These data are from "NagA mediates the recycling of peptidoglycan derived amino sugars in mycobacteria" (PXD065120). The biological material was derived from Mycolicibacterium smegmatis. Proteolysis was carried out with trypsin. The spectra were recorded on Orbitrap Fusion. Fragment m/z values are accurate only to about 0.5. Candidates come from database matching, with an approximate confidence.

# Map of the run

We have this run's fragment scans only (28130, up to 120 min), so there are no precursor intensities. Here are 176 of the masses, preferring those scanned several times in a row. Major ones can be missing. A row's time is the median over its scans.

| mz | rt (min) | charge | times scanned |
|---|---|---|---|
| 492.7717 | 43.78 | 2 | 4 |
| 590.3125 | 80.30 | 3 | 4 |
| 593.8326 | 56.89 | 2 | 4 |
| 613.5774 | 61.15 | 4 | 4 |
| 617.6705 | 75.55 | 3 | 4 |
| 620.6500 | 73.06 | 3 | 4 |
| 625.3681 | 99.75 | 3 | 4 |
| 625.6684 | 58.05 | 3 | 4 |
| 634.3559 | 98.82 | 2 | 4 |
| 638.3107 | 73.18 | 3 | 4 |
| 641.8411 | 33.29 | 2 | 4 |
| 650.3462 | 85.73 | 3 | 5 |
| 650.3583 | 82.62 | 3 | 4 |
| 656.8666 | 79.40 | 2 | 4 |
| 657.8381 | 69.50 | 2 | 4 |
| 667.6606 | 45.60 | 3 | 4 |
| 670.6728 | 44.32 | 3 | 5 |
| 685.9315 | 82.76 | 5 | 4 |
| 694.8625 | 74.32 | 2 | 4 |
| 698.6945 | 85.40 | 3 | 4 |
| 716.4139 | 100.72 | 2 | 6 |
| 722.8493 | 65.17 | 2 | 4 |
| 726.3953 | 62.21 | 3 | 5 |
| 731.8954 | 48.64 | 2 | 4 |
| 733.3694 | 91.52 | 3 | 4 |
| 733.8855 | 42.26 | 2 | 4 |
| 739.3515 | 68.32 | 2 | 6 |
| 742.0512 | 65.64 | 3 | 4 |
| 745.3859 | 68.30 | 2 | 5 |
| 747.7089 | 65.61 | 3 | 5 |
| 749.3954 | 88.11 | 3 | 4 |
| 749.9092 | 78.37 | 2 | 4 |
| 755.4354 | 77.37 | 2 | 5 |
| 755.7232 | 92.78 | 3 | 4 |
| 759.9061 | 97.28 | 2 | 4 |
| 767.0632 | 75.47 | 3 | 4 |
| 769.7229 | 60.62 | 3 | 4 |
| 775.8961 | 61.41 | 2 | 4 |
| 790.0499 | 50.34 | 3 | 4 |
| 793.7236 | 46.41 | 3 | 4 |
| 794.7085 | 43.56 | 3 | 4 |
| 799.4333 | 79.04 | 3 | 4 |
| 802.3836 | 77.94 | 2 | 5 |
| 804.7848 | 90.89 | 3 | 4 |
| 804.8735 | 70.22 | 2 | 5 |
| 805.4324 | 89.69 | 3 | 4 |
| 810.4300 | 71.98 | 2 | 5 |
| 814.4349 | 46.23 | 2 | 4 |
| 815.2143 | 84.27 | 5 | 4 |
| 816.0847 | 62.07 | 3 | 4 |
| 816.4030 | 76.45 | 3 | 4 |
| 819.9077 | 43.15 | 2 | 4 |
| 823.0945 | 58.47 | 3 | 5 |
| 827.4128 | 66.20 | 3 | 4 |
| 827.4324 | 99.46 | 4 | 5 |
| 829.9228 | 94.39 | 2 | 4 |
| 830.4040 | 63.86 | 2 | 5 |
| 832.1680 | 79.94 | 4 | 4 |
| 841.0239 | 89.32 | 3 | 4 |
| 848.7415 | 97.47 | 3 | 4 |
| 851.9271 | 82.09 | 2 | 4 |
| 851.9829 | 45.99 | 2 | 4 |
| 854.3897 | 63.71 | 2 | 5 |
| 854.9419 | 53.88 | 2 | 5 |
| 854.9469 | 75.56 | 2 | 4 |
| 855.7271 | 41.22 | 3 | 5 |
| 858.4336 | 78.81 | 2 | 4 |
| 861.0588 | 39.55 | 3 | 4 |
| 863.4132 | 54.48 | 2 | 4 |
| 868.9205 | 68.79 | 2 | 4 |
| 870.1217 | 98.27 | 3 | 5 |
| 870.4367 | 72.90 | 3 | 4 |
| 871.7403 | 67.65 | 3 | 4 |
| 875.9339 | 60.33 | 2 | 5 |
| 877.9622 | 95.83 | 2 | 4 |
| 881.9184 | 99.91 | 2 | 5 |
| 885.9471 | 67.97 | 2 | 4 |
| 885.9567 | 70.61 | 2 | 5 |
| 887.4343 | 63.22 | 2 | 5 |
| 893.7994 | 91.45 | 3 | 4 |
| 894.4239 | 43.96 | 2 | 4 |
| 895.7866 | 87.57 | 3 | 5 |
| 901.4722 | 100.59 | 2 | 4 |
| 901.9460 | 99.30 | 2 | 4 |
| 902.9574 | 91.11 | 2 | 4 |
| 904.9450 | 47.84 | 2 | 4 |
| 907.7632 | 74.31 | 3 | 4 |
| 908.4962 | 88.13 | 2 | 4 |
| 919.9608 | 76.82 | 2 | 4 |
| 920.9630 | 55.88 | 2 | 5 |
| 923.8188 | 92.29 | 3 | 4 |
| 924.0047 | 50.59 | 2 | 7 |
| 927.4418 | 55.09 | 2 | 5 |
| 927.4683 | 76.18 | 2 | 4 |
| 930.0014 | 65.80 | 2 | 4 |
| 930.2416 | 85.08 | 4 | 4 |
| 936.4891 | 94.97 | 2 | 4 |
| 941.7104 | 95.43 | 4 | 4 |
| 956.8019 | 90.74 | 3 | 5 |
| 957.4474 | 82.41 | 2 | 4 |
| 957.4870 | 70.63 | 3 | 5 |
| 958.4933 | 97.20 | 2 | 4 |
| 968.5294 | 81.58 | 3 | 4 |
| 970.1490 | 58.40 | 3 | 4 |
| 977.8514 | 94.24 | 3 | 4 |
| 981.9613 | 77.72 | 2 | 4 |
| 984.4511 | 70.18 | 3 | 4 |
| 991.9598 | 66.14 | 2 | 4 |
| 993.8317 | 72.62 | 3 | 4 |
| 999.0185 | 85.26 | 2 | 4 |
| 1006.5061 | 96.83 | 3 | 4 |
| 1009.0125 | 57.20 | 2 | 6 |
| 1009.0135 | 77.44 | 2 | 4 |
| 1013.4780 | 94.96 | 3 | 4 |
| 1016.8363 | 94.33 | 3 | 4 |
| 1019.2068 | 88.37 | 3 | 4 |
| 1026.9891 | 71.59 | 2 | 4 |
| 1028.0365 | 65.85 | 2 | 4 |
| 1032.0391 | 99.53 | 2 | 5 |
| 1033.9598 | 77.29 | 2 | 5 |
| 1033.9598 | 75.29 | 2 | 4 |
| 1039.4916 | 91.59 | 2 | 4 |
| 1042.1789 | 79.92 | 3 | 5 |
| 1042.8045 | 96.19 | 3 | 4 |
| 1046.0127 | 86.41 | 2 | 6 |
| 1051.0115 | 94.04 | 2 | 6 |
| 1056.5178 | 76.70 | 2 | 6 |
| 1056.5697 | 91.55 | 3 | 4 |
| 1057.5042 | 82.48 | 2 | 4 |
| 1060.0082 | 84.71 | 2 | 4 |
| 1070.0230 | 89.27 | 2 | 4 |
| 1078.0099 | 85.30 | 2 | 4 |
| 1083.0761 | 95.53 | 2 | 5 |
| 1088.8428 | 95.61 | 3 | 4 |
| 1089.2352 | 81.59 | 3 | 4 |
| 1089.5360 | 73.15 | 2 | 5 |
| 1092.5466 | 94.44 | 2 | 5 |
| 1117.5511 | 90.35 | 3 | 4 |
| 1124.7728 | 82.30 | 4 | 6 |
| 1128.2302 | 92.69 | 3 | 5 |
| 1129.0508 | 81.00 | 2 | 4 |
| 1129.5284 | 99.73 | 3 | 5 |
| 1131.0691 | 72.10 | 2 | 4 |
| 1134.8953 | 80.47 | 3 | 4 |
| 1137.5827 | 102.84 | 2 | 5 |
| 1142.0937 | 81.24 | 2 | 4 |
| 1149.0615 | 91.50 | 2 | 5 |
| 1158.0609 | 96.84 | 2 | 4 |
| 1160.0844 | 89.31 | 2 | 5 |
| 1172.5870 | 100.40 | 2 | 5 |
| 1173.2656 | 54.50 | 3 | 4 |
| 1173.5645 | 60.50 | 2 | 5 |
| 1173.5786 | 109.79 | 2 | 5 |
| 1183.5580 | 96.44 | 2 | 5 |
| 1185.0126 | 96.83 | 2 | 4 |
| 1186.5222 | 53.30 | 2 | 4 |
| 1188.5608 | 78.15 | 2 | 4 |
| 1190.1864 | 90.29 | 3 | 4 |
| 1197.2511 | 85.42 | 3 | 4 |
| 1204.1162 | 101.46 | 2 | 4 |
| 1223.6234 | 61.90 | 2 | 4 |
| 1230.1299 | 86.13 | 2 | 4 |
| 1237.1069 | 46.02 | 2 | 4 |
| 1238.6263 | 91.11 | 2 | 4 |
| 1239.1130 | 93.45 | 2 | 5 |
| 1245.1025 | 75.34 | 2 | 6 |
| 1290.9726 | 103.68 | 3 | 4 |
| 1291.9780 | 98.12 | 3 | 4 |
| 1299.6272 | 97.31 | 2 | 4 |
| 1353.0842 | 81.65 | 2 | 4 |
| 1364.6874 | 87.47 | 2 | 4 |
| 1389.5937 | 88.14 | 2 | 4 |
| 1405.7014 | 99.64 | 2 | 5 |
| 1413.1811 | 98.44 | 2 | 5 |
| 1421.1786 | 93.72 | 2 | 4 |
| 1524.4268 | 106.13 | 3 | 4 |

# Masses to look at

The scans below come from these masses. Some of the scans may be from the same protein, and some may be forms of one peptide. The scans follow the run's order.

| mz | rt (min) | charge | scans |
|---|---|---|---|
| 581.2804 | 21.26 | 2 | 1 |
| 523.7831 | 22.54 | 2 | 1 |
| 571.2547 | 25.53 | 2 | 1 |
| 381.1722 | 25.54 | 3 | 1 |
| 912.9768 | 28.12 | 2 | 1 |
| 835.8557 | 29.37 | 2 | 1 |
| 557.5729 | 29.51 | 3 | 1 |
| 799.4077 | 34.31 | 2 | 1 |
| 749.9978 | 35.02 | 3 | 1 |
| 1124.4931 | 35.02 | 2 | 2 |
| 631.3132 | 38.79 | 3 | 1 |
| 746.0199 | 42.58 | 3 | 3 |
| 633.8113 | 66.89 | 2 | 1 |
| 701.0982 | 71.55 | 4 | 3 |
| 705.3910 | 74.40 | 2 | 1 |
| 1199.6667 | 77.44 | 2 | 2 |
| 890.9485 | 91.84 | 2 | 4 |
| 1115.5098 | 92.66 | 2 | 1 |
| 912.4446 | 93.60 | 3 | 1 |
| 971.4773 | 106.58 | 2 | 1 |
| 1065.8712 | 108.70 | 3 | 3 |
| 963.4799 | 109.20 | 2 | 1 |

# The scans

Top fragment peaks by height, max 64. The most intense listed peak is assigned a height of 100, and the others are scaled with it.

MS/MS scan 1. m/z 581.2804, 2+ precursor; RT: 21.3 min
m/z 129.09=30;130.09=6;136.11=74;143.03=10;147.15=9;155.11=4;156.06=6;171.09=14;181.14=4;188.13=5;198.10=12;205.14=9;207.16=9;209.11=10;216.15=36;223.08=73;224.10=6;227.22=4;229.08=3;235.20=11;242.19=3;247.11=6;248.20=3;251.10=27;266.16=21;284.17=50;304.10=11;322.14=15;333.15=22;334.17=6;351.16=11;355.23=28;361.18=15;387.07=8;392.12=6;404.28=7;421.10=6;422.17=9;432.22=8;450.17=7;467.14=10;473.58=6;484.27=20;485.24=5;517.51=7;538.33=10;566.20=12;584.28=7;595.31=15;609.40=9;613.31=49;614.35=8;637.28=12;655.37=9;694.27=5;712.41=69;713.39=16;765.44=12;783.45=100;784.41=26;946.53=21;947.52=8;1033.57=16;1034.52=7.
Likeliest peptide: GASYAVEEAHK - firm, 99%
Peak annotations: 147.15 is y1+, 284.17 is y2+, 355.23 is y3+, 484.27 is y4+, 613.31 is y5+, 712.41 is y6+, 783.45 is y7+, 946.53 is y8+, 1033.57 is y9+, 517.51 is y9++, 129.09 is b2+, 216.15 is b3+, 450.17 is b5+, 266.16 is y2-H2O+, 595.31 is y5-H2O+, 765.44 is y7-H2O+, 198.10 is b3-H2O+, 361.18 is b4-H2O+, 432.22 is b5-H2O+, 188.13 is a3+, 351.16 is a4+, 136.11 is immonium Y, 485.24 is y4+ isotope, 614.35 is y5+ isotope, 713.39 is y6+ isotope, 784.41 is y7+ isotope, 947.52 is y8+ isotope, 1034.52 is y9+ isotope

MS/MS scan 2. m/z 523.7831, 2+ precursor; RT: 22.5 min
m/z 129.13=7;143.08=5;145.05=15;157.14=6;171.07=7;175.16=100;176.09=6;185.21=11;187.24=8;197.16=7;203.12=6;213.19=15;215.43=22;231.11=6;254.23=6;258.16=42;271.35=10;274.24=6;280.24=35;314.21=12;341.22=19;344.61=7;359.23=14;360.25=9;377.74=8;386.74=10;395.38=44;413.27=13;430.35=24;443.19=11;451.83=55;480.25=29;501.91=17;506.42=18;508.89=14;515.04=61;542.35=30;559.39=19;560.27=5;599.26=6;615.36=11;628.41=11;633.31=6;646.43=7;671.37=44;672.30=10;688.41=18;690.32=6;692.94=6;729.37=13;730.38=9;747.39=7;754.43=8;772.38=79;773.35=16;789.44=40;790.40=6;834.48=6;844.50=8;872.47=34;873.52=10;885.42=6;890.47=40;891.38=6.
Likeliest peptide: SGLTEEVRR - firm, 99%
Peak annotations: 175.16 is y1+, 430.35 is y3+, 559.39 is y4+, 280.24 is y4++, 688.41 is y5+, 789.44 is y6+, 395.38 is y6++, 451.83 is y7++, 480.25 is y8++, 145.05 is b2+, 258.16 is b3+, 359.23 is b4+, 872.47 is b8+, 157.14 is y1-H2O+, 314.21 is y2-NH3+, 413.27 is y3-NH3+, 542.35 is y4-NH3+, 271.35 is y4-H2O++, 671.37 is y5-NH3+, 772.38 is y6-NH3+, 885.42 is y7-NH3+, 341.22 is b4-H2O+, 599.26 is b6-H2O+, 844.50 is a8+, 515.04 is parent-H2O++, 560.27 is y4+ isotope, 672.30 is y5-NH3+ isotope, 773.35 is y6-NH3+ isotope, 790.40 is y6+ isotope, 873.52 is b8+ isotope

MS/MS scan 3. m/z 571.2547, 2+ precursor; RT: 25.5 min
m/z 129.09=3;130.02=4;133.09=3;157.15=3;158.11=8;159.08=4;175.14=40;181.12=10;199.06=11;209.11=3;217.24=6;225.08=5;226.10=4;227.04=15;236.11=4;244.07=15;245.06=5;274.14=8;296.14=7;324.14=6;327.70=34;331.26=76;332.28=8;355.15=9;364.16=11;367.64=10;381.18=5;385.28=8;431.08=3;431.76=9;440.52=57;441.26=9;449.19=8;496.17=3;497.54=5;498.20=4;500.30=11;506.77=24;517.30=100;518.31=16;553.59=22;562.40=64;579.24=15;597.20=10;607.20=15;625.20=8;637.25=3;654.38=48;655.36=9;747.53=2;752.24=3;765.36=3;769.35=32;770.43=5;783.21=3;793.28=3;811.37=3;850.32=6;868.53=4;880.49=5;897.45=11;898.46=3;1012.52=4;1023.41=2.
Likeliest peptide: EDQDHWGVR - firm, 99%
Peak annotations: 175.14 is y1+, 274.14 is y2+, 331.26 is y3+, 517.30 is y4+, 654.38 is y5+, 327.70 is y5++, 769.35 is y6+, 385.28 is y6++, 897.45 is y7+, 449.19 is y7++, 1012.52 is y8+, 506.77 is y8++, 245.06 is b2+, 625.20 is b5+, 811.37 is b6+, 157.15 is y1-H2O+, 158.11 is y1-NH3+, 500.30 is y4-NH3+, 637.25 is y5-NH3+, 880.49 is y7-NH3+, 227.04 is b2-H2O+, 355.15 is b3-H2O+, 607.20 is b5-H2O+, 793.28 is b6-H2O+, 850.32 is b7-H2O+, 217.24 is a2+, 597.20 is a5+, 562.40 is parent-H2O++, 518.31 is y4+ isotope, 655.36 is y5+ isotope, 770.43 is y6+ isotope, 898.46 is y7+ isotope

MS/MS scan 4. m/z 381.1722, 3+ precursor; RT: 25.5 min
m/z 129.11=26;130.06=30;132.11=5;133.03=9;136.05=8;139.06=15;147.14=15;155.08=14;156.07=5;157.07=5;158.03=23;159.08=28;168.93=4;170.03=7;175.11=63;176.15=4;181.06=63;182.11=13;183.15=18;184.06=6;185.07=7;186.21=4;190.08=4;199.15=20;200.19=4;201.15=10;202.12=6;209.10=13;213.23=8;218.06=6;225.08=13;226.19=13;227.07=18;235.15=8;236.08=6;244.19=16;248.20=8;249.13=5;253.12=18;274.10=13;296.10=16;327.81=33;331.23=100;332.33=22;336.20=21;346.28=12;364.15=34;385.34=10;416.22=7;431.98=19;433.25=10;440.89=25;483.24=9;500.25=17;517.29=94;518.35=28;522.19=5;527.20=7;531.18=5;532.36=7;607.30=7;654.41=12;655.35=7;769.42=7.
Same neutral mass as scan 3, at another charge and at about the same time. Recurring here: scan 3's y1+, y2+, y3+, y4+, y5+, y5++, y6+ and y6++.
Likeliest peptide: EDQDHWGVR - firm, 99%
Peak annotations: 175.11 is y1+, 274.10 is y2+, 331.23 is y3+, 517.29 is y4+, 654.41 is y5+, 327.81 is y5++, 769.42 is y6+, 385.34 is y6++, 227.07 is b2-H2O+, 607.30 is b5-H2O+, 159.08 is immonium W, 518.35 is y4+ isotope

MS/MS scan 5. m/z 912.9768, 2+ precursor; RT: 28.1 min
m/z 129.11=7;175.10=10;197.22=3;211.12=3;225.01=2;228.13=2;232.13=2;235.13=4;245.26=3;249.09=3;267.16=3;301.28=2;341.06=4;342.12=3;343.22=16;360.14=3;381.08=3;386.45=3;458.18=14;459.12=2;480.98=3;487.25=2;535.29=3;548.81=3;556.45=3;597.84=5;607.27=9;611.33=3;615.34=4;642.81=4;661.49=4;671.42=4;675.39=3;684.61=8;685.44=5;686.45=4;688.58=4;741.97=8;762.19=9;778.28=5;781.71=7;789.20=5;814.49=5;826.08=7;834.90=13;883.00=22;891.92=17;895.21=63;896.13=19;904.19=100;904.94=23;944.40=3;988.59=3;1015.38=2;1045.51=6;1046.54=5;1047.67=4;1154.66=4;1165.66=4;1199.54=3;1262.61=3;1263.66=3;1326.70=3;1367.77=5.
Likeliest peptide: ARDDGRPLHAEVGYIR - good, 90%
Peak annotations: 175.10 is y1+, 607.27 is y5+, 944.40 is y8+, 1154.66 is y10+, 1367.77 is y12+, 741.97 is y13++, 228.13 is b2+, 343.22 is b3+, 458.18 is b4+, 671.42 is b6+, 211.12 is b2-NH3+, 487.25 is a5+, 904.19 is parent-H2O++, 459.12 is b4+ isotope

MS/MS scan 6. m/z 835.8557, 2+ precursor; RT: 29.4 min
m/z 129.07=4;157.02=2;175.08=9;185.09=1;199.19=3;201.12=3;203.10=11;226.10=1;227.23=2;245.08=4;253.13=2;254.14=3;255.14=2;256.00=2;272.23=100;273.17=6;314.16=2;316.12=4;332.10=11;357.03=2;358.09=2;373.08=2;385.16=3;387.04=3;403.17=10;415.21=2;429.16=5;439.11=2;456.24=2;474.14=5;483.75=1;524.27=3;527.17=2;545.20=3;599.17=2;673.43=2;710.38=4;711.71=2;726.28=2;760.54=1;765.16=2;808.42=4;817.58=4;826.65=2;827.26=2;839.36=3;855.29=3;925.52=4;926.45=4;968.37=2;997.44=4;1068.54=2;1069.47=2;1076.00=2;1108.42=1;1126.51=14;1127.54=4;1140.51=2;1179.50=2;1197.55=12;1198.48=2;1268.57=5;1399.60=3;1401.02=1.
Likeliest peptide: SDEAAAGTEEWHDPR - firm, 99%
Peak annotations: 272.23 is y2+, 524.27 is y4+, 710.38 is y5+, 839.36 is y6+, 968.37 is y7+, 1069.47 is y8+, 1126.51 is y9+, 1197.55 is y10+, 1268.57 is y11+, 203.10 is b2+, 332.10 is b3+, 403.17 is b4+, 474.14 is b5+, 545.20 is b6+, 1399.60 is b13+, 254.14 is y2-H2O+, 1179.50 is y10-H2O+, 185.09 is b2-H2O+, 314.16 is b3-H2O+, 385.16 is b4-H2O+, 175.08 is a2+ or y1+, 1127.54 is y9+ isotope, 1198.48 is y10+ isotope

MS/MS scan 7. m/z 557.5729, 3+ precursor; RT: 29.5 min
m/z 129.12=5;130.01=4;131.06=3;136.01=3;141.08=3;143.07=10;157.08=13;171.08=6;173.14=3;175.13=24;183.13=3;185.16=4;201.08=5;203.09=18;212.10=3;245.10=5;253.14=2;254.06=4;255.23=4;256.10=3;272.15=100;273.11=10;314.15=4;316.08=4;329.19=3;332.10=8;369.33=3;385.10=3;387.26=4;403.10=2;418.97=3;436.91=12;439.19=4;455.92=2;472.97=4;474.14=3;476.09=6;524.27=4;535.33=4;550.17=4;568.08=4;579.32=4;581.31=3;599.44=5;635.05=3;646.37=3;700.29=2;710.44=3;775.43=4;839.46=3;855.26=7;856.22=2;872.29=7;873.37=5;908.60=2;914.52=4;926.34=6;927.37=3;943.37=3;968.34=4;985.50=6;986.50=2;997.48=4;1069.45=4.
Same neutral mass as scan 6, at another charge and at about the same time. The peaks in common include scan 6's b3+, b4+, y2+, y4+, y5+, y6+, y7+ and y8+.
Likeliest peptide: SDEAAAGTEEWHDPR - firm, 99%
Peak annotations: 175.13 is y1+, 272.15 is y2+, 387.26 is y3+, 524.27 is y4+, 710.44 is y5+, 839.46 is y6+, 968.34 is y7+, 1069.45 is y8+, 535.33 is y8++, 599.44 is y10++, 203.09 is b2+, 332.10 is b3+, 403.10 is b4+, 700.29 is b13++, 157.08 is y1-H2O+, 385.10 is b4-H2O+

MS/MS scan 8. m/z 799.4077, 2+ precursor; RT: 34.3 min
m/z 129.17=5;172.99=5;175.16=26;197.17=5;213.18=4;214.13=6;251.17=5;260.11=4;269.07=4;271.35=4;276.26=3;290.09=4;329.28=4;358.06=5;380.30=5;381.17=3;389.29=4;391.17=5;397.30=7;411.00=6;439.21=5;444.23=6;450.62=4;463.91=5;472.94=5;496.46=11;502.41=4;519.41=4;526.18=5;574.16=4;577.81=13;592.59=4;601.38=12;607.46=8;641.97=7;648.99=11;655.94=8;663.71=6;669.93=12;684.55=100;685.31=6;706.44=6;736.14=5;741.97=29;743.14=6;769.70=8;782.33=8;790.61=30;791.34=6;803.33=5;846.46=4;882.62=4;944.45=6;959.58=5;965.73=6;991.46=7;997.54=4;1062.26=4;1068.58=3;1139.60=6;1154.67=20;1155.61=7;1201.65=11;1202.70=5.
Against scan 5, this peptide measures about 227.14 Da lighter. The peaks in common include scan 5's y1+, y5+, y8+, y10+ and y13++. Shifted by that mass: scan 5's b6+ to 444.23 (b4+ here).
Likeliest peptide: DDGRPLHAEVGYIR - firm, 99%
Peak annotations: 175.16 is y1+, 607.46 is y5+, 944.45 is y8+, 1154.67 is y10+, 577.81 is y10++, 684.55 is y12++, 741.97 is y13++, 444.23 is b4+, 791.34 is b7+, 991.46 is b9+, 496.46 is b9++, 213.18 is b2-H2O+, 260.11 is a3+, 790.61 is parent-H2O++, 1155.61 is y10+ isotope

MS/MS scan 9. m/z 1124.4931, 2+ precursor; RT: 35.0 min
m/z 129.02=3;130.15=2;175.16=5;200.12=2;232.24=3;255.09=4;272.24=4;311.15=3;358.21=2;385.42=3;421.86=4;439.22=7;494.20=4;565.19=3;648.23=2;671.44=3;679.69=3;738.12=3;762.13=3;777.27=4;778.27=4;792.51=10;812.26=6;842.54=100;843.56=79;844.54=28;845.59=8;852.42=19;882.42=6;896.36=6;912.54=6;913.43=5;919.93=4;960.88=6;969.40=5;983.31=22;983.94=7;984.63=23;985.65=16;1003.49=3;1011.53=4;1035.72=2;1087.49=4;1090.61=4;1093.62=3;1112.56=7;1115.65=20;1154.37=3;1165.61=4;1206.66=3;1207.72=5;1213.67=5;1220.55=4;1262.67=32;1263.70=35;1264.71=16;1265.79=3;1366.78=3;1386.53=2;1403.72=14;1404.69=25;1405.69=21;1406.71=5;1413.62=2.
Likeliest peptide: YFQADGESHTTEGTTEGYVR - good, 90%
Peak annotations: 175.16 is y1+, 494.20 is y4+, 882.42 is y8+, 1011.53 is y9+, 1112.56 is y10+, 1213.67 is y11+, 311.15 is b2+, 439.22 is b3+, 1366.78 is b12+, 1220.55 is b11-NH3+, 1115.65 is parent-H2O++

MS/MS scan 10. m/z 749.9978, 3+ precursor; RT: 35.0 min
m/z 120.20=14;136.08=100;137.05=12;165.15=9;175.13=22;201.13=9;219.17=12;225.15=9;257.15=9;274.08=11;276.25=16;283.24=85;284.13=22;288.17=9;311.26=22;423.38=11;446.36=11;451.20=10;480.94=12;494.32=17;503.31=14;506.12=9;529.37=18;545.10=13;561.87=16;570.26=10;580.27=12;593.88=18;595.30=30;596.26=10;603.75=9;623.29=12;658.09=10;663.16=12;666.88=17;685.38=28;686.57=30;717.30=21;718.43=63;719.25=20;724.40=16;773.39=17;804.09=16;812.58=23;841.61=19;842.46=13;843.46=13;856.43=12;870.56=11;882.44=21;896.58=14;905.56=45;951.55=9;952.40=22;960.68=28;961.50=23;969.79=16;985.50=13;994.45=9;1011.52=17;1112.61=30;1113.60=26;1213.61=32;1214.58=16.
Same neutral mass as scan 9, at another charge and at about the same time. Shared peaks include scan 9's b2+, y1+, y4+, y8+, y9+, y10+ and y11+.
Likeliest peptide: YFQADGESHTTEGTTEGYVR - firm, 99%
Peak annotations: 175.13 is y1+, 274.08 is y2+, 219.17 is y3++, 494.32 is y4+, 623.29 is y5+, 724.40 is y6+, 882.44 is y8+, 1011.52 is y9+, 1112.61 is y10+, 1213.61 is y11+, 451.20 is y12+++, 812.58 is y15++, 905.56 is y17++, 969.79 is y18++, 311.26 is b2+, 257.15 is y2-NH3+, 994.45 is y9-NH3+, 283.24 is a2+, 120.20 is immonium F, 136.08 is immonium Y, 1113.60 is y10+ isotope, 1214.58 is y11+ isotope

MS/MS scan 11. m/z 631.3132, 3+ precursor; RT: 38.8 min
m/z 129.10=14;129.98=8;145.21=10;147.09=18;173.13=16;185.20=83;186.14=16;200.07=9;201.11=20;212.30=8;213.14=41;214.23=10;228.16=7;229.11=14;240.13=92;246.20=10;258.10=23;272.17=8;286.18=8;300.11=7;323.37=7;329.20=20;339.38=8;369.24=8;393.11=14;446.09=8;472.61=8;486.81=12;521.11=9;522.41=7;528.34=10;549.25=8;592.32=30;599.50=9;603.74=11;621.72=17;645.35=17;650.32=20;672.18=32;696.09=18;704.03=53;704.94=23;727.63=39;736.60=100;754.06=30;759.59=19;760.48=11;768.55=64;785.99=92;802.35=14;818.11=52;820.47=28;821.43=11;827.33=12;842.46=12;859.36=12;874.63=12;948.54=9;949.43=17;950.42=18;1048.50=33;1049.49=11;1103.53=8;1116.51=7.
Likeliest peptide: GSLVEM[+15.9949]RPDDLAAQM[+15.9949]VK - firm, 99%
Peak annotations: 147.09 is y1+, 246.20 is y2+, 393.11 is y3+, 521.11 is y4+, 592.32 is y5+, 446.09 is y8++, 1103.53 is y10+, 704.03 is y12++, 768.55 is y13++, 818.11 is y14++, 874.63 is y15++, 145.21 is b2+, 258.10 is b3+, 1116.51 is b10+, 129.10 is y1-H2O+, 228.16 is y2-H2O+, 229.11 is y2-NH3+, 645.35 is y6-H2O+, 240.13 is b3-H2O+, 339.38 is b4-H2O+, 329.20 is a4+

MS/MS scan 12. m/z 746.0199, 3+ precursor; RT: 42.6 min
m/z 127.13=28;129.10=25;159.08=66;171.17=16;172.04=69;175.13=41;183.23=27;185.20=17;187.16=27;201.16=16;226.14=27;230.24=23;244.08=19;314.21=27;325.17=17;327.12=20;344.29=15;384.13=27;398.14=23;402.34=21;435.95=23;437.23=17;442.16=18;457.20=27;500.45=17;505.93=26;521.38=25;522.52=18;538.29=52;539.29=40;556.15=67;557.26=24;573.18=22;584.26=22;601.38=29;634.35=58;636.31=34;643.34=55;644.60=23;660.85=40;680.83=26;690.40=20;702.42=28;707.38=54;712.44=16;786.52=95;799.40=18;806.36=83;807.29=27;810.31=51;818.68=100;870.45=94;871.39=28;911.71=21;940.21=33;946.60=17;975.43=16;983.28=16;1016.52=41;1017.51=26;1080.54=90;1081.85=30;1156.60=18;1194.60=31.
Likeliest peptide: GNADGWPDTKNPLYADAM[+15.9949]KR - firm, 99%
Peak annotations: 175.13 is y1+, 521.38 is y4+, 636.31 is y5+, 707.38 is y6+, 870.45 is y7+, 1080.54 is y9+, 1194.60 is y10+, 712.44 is y12++, 818.68 is y14++, 911.71 is y15++, 940.21 is y16++, 172.04 is b2+, 601.38 is b6+, 1156.60 is b11+, 398.14 is b5-NH3+, 584.26 is b6-NH3+, 159.08 is immonium W, 871.39 is y7+ isotope

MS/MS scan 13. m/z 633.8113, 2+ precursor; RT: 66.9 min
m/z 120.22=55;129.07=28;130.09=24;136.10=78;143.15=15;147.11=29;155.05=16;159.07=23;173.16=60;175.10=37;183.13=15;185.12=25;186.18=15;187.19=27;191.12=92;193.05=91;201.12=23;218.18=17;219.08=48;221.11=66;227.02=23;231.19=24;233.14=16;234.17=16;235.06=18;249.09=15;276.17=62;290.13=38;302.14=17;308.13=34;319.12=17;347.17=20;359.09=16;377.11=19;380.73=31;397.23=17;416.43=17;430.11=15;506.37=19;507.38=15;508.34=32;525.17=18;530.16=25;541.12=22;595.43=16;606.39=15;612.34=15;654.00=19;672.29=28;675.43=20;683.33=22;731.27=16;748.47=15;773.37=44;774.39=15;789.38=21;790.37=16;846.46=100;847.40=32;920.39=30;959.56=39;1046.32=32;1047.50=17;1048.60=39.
Likeliest peptide: FAGAFTFQYSK - firm, 99%
Peak annotations: 147.11 is y1+, 234.17 is y2+, 397.23 is y3+, 525.17 is y4+, 672.29 is y5+, 773.37 is y6+, 920.39 is y7+, 1048.60 is y9+, 219.08 is b2+, 276.17 is b3+, 347.17 is b4+, 129.07 is y1-H2O+, 201.12 is b2-H2O+, 191.12 is a2+, 319.12 is a4+, 136.10 is immonium Y, 774.39 is y6+ isotope

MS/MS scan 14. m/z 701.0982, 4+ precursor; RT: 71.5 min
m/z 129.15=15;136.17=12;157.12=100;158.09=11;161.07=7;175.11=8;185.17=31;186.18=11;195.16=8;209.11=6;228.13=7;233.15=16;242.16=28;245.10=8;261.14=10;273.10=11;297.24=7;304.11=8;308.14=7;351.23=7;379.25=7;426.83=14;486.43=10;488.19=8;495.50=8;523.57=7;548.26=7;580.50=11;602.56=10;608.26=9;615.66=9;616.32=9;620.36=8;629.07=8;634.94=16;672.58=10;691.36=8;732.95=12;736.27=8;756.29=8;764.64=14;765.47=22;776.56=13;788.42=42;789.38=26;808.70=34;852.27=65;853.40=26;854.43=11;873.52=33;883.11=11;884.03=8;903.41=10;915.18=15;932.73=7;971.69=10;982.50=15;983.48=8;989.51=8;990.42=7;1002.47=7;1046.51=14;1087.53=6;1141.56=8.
Likeliest peptide: ALGMDEDKLNVSGGAIALGHPFGM[+15.9949]TGAR - firm, 99%
Peak annotations: 175.11 is y1+, 608.26 is y6+, 852.27 is y8+, 426.83 is y8++, 989.51 is y9+, 495.50 is y9++, 1046.51 is y10+, 580.50 is y11++, 672.58 is y13++, 736.27 is y15++, 808.70 is y17++, 915.18 is y19++, 971.69 is y20++, 873.52 is y26+++, 185.17 is b2+, 242.16 is b3+, 488.19 is b5+, 1087.53 is b10+, 228.13 is y2-H2O+, 1141.56 is y11-H2O+, 157.12 is a2+ or y1-H2O+, 853.40 is y8+ isotope

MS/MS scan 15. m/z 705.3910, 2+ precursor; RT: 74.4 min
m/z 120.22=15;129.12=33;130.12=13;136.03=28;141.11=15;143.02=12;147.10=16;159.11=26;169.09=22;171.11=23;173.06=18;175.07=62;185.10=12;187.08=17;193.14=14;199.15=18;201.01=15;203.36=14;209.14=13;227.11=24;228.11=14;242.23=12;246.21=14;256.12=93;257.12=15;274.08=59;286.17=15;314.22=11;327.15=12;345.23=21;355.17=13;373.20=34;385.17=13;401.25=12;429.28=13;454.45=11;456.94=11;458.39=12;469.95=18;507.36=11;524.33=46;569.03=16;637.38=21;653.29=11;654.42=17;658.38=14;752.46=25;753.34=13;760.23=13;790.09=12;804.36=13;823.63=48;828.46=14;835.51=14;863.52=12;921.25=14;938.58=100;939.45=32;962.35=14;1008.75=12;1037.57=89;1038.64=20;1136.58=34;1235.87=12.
Likeliest peptide: SSVVVDAVEHLVR - firm, 99%
Peak annotations: 524.33 is y4+, 653.29 is y5+, 752.46 is y6+, 823.63 is y7+, 938.58 is y8+, 469.95 is y8++, 1037.57 is y9+, 373.20 is b4+, 658.38 is b7+, 355.17 is b4-H2O+, 147.10 is a2+, 246.21 is a3+, 345.23 is a4+, 175.07 is y1+ or b2+, 256.12 is b3-H2O+ or y2-H2O+, 274.08 is y2+ or b3+, 569.03 is y10++ or b11++, 1136.58 is y10+ or b11+, 753.34 is y6+ isotope, 939.45 is y8+ isotope, 1038.64 is y9+ isotope

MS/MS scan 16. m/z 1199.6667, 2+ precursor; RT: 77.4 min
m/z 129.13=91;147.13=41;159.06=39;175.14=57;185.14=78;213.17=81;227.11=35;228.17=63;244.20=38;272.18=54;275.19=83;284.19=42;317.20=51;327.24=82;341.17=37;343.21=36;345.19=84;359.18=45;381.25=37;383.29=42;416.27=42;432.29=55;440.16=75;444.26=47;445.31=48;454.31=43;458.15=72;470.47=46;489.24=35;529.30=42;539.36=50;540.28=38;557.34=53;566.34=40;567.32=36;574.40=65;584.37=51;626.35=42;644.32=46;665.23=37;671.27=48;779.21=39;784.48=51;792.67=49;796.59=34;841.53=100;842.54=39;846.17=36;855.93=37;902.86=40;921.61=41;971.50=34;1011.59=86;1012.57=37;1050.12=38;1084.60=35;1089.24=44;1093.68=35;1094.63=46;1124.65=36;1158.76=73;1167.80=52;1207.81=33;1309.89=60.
Likeliest peptide: IVSTGVSGLSPEIM[+15.9949]GLGPIEAVKK - firm, 99%
Peak annotations: 147.13 is y1+, 275.19 is y2+, 445.31 is y4+, 574.40 is y5+, 784.48 is y7+, 841.53 is y8+, 1011.59 is y10+, 1158.76 is y11+, 921.61 is y18++, 1050.12 is y21++, 1093.68 is y22++, 213.17 is b2+, 458.15 is b5+, 557.34 is b6+, 644.32 is b7+, 129.13 is y1-H2O+, 383.29 is b4-H2O+, 539.36 is b6-H2O+, 626.35 is b7-H2O+, 185.14 is a2+, 272.18 is a3+, 842.54 is y8+ isotope, 1012.57 is y10+ isotope

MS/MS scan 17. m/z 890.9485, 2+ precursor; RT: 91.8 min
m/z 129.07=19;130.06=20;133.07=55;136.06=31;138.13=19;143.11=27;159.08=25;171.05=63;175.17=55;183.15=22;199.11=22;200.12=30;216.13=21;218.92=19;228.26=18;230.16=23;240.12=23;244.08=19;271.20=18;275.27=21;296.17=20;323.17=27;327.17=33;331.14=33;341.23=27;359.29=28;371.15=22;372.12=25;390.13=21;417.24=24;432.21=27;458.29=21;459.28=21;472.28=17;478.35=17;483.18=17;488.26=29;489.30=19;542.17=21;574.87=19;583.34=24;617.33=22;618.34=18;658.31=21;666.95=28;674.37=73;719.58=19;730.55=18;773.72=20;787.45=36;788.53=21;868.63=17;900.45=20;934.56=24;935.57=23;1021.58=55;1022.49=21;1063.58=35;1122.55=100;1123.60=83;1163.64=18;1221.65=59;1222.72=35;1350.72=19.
Likeliest peptide: GLC[+57.0215]TQVTSFLGEEALR - firm, 99%
Peak annotations: 175.17 is y1+, 359.29 is y3+, 488.26 is y4+, 617.33 is y5+, 674.37 is y6+, 787.45 is y7+, 934.56 is y8+, 1021.58 is y9+, 1122.55 is y10+, 1221.65 is y11+, 171.05 is b2+, 331.14 is b3+, 432.21 is b4+, 271.20 is y2-NH3+, 341.23 is y3-H2O+, 542.17 is b5-H2O+, 143.11 is a2+, 788.53 is y7+ isotope, 1022.49 is y9+ isotope, 1123.60 is y10+ isotope, 1222.72 is y11+ isotope

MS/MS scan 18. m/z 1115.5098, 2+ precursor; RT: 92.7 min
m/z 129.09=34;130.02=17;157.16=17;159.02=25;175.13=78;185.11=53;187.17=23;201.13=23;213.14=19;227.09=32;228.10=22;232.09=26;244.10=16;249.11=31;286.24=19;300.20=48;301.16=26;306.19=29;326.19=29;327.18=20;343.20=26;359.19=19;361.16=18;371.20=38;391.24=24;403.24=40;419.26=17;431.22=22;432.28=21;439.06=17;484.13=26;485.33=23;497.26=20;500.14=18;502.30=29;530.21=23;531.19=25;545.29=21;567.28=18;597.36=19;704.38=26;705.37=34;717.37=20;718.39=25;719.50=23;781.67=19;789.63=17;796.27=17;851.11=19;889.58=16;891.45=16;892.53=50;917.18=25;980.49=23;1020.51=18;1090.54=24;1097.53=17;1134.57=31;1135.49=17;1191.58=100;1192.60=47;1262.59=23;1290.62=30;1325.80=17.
Likeliest peptide: TFGIETMC[+57.0215]VGGGQGMAMVVER - firm, 99%
Peak annotations: 175.13 is y1+, 403.24 is y3+, 502.30 is y4+, 704.38 is y6+, 892.53 is y8+, 1020.51 is y9+, 1134.57 is y11+, 1191.58 is y12+, 1290.62 is y13+, 249.11 is b2+, 306.19 is b3+, 419.26 is b4+, 157.16 is y1-H2O+, 286.24 is y2-H2O+, 530.21 is b5-H2O+, 391.24 is a4+, 1192.60 is y12+ isotope

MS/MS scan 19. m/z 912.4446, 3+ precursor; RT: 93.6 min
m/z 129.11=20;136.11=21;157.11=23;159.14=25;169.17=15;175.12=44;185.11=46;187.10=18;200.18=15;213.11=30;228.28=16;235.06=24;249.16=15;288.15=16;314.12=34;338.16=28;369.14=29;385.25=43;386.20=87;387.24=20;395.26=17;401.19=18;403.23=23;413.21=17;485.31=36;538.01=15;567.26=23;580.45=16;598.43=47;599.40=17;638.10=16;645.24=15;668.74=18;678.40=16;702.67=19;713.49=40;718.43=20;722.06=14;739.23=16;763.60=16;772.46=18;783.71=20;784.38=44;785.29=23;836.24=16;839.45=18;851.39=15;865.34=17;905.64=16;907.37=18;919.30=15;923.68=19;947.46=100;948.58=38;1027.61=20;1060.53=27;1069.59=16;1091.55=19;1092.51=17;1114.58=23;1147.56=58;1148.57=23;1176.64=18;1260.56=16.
Likeliest peptide: TM[+15.9949]KDGEGEGVAPTDALSIYADLVPNR - firm, 99%
Peak annotations: 175.12 is y1+, 386.20 is y3+, 485.31 is y4+, 598.43 is y5+, 713.49 is y6+, 784.38 is y7+, 947.46 is y8+, 1060.53 is y9+, 1147.56 is y10+, 1260.56 is y11+, 249.16 is b2+, 678.40 is b6+, 1091.55 is b11+, 645.24 is b13++, 702.67 is b14++, 1069.59 is b21++, 157.11 is y1-H2O+, 369.14 is y3-NH3+, 136.11 is immonium Y, 387.24 is y3+ isotope, 599.40 is y5+ isotope, 785.29 is y7+ isotope, 948.58 is y8+ isotope, 1148.57 is y10+ isotope

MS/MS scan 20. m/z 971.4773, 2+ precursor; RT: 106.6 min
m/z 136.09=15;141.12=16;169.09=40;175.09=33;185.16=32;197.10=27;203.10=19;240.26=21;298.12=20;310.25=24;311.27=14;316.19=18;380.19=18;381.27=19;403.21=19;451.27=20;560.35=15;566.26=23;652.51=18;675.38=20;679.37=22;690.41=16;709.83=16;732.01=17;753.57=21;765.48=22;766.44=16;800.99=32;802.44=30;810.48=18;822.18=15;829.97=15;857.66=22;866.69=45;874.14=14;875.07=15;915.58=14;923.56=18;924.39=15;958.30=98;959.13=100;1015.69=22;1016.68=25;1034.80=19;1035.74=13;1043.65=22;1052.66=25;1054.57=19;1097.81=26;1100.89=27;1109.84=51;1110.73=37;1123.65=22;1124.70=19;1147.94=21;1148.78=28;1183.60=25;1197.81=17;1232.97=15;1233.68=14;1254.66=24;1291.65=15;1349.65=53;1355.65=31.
Likeliest peptide: STVDLATAEEM[+15.9949]VLDYIR - good, 90%
Peak annotations: 175.09 is y1+, 451.27 is y3+, 566.26 is y4+, 679.37 is y5+, 1054.57 is y8+, 1183.60 is y9+, 1254.66 is y10+, 1355.65 is y11+, 403.21 is b4+, 136.09 is immonium Y

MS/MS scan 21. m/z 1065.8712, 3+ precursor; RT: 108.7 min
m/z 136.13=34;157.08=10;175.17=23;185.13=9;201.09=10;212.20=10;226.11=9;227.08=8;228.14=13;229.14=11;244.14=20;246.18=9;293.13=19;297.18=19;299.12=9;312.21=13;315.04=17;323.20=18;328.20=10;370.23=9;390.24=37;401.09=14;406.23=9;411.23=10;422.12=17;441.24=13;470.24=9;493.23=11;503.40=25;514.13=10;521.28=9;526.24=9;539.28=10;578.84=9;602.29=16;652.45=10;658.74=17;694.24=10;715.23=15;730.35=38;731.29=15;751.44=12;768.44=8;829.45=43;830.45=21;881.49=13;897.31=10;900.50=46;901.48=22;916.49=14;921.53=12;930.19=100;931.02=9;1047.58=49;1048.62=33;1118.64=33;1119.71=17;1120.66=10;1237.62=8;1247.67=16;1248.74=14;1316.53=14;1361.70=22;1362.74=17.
Likeliest peptide: ALANANM[+15.9949]TIGDIDLYEINEAFAVQVLGSAR - firm, 99%
Peak annotations: 175.17 is y1+, 246.18 is y2+, 390.24 is y4+, 503.40 is y5+, 602.29 is y6+, 730.35 is y7+, 829.45 is y8+, 900.50 is y9+, 1047.58 is y10+, 1118.64 is y11+, 1247.67 is y12+, 1361.70 is y13+, 185.13 is b2+, 370.23 is b4+, 441.24 is b5+, 916.49 is b9+, 1316.53 is b13+, 157.08 is a2+ or y1-H2O+, 228.14 is a3+ or y2-H2O+, 136.13 is immonium Y, 731.29 is y7+ isotope, 830.45 is y8+ isotope, 901.48 is y9+ isotope, 1048.62 is y10+ isotope, 1119.71 is y11+ isotope, 1248.74 is y12+ isotope, 1362.74 is y13+ isotope

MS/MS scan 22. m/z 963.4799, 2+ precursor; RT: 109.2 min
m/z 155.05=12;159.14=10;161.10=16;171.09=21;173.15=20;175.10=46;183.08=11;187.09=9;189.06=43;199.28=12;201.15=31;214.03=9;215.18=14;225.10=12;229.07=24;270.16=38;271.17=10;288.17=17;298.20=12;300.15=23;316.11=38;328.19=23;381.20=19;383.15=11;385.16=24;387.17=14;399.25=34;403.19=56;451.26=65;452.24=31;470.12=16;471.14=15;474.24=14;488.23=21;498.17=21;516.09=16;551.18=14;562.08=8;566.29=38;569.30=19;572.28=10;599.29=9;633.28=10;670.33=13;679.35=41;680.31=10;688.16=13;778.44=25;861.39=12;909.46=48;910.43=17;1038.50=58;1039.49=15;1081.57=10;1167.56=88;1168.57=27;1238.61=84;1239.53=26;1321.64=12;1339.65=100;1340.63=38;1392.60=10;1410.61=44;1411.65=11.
Relative to scan 20, this peptide measures about 15.99 Da lighter. Shared peaks include that scan's b4+, y1+, y3+, y4+ and y5+. Moved by the same mass: that scan's y8+ to 1038.50, y9+ to 1167.56, y10+ to 1238.61, y11+ to 1339.65.
Likeliest peptide: STVDLATAEEMVLDYIR - firm, 99%
Peak annotations: 175.10 is y1+, 451.26 is y3+, 566.29 is y4+, 679.35 is y5+, 778.44 is y6+, 909.46 is y7+, 1038.50 is y8+, 1167.56 is y9+, 1238.61 is y10+, 1339.65 is y11+, 1410.61 is y12+, 189.06 is b2+, 403.19 is b4+, 1321.64 is y11-H2O+, 171.09 is b2-H2O+, 385.16 is b4-H2O+, 498.17 is b5-H2O+, 569.30 is b6-H2O+, 670.33 is b7-H2O+, 161.10 is a2+, 488.23 is a5+, 270.16 is b3-H2O+ or y2-H2O+, 288.17 is b3+ or y2+, 680.31 is y5+ isotope, 910.43 is y7+ isotope, 1039.49 is y8+ isotope, 1168.57 is y9+ isotope, 1239.53 is y10+ isotope, 1340.63 is y11+ isotope, 1411.65 is y12+ isotope

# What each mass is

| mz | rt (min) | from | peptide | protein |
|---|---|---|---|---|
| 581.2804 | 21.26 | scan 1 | GASYAVEEAHK | 5,10-methylenetetrahydrofolate reductase (A0R6M0) |
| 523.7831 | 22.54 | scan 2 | SGLTEEVRR | orn |
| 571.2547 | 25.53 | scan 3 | EDQDHWGVR | Beta-ketoadipyl CoA thiolase (A0R2Y1) |
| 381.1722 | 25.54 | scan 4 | EDQDHWGVR | Beta-ketoadipyl CoA thiolase (A0R2Y1) |
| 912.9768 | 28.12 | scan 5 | ARDDGRPLHAEVGYIR | MSMEG_6574 |
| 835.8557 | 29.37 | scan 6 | SDEAAAGTEEWHDPR | Beta-ketoadipyl CoA thiolase (A0R2Y1) |
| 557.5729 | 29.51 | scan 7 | SDEAAAGTEEWHDPR | Beta-ketoadipyl CoA thiolase (A0R2Y1) |
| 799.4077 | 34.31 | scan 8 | DDGRPLHAEVGYIR | MSMEG_6574 |
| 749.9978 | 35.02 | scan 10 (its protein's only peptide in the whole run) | YFQADGESHTTEGTTEGYVR | Peptidase S9 prolyl oligopeptidase catalytic domain-containing protein (I7FQM8) (rests on one peptide) |
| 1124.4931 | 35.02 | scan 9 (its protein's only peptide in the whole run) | YFQADGESHTTEGTTEGYVR | Peptidase S9 prolyl oligopeptidase catalytic domain-containing protein (I7FQM8) (rests on one peptide) |
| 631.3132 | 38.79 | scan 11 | GSLVEM[+15.9949]RPDDLAAQM[+15.9949]VK | Beta-ketoadipyl CoA thiolase (A0R2Y1) |
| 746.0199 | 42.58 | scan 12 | GNADGWPDTKNPLYADAM[+15.9949]KR | Beta-ketoadipyl CoA thiolase (A0R2Y1) |
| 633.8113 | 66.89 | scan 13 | FAGAFTFQYSK | miaB |
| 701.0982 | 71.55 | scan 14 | ALGMDEDKLNVSGGAIALGHPFGM[+15.9949]TGAR | Beta-ketoadipyl CoA thiolase (A0R2Y1) |
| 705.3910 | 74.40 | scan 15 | SSVVVDAVEHLVR | khpA |
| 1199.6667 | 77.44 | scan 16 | IVSTGVSGLSPEIM[+15.9949]GLGPIEAVKK | Beta-ketoadipyl CoA thiolase (A0R2Y1) |
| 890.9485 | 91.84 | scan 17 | GLC[+57.0215]TQVTSFLGEEALR | 5,10-methylenetetrahydrofolate reductase (A0R6M0) |
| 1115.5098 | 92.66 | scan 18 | TFGIETMC[+57.0215]VGGGQGMAMVVER | Beta-ketoadipyl CoA thiolase (A0R2Y1) |
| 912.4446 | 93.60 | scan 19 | TM[+15.9949]KDGEGEGVAPTDALSIYADLVPNR | 5,10-methylenetetrahydrofolate reductase (A0R6M0) |
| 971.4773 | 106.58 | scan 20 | STVDLATAEEM[+15.9949]VLDYIR | orn |
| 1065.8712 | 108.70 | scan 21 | ALANANM[+15.9949]TIGDIDLYEINEAFAVQVLGSAR | Beta-ketoadipyl CoA thiolase (A0R2Y1) |
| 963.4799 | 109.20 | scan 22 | STVDLATAEEMVLDYIR | orn |

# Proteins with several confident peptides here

- Scans 1, 17 and 19: 3 peptides of 5,10-methylenetetrahydrofolate reductase (MSMEG_6596, A0R6M0). These scans cover residues 23-33, 88-103 and 125-150 of its 302 residues.
- Scans 2, 20 and 22: 2 peptides of Oligoribonuclease (orn, A0R1E6). These scans cover residues 73-98 of its 216 residues.
- Scans 3, 4, 6, 7, 11, 12, 14, 16, 18 and 21: 8 peptides of Beta-ketoadipyl CoA thiolase (MSMEG_5273, A0R2Y1). These scans cover residues 20-36, 126-160, 188-196, 287-368 and 383-403 of its 405 residues.
- Scans 5 and 8: 2 peptides of Peroxynitrite isomerase 1 (MSMEG_6574, A0R6J8). These scans cover residues 56-71 of its 161 residues.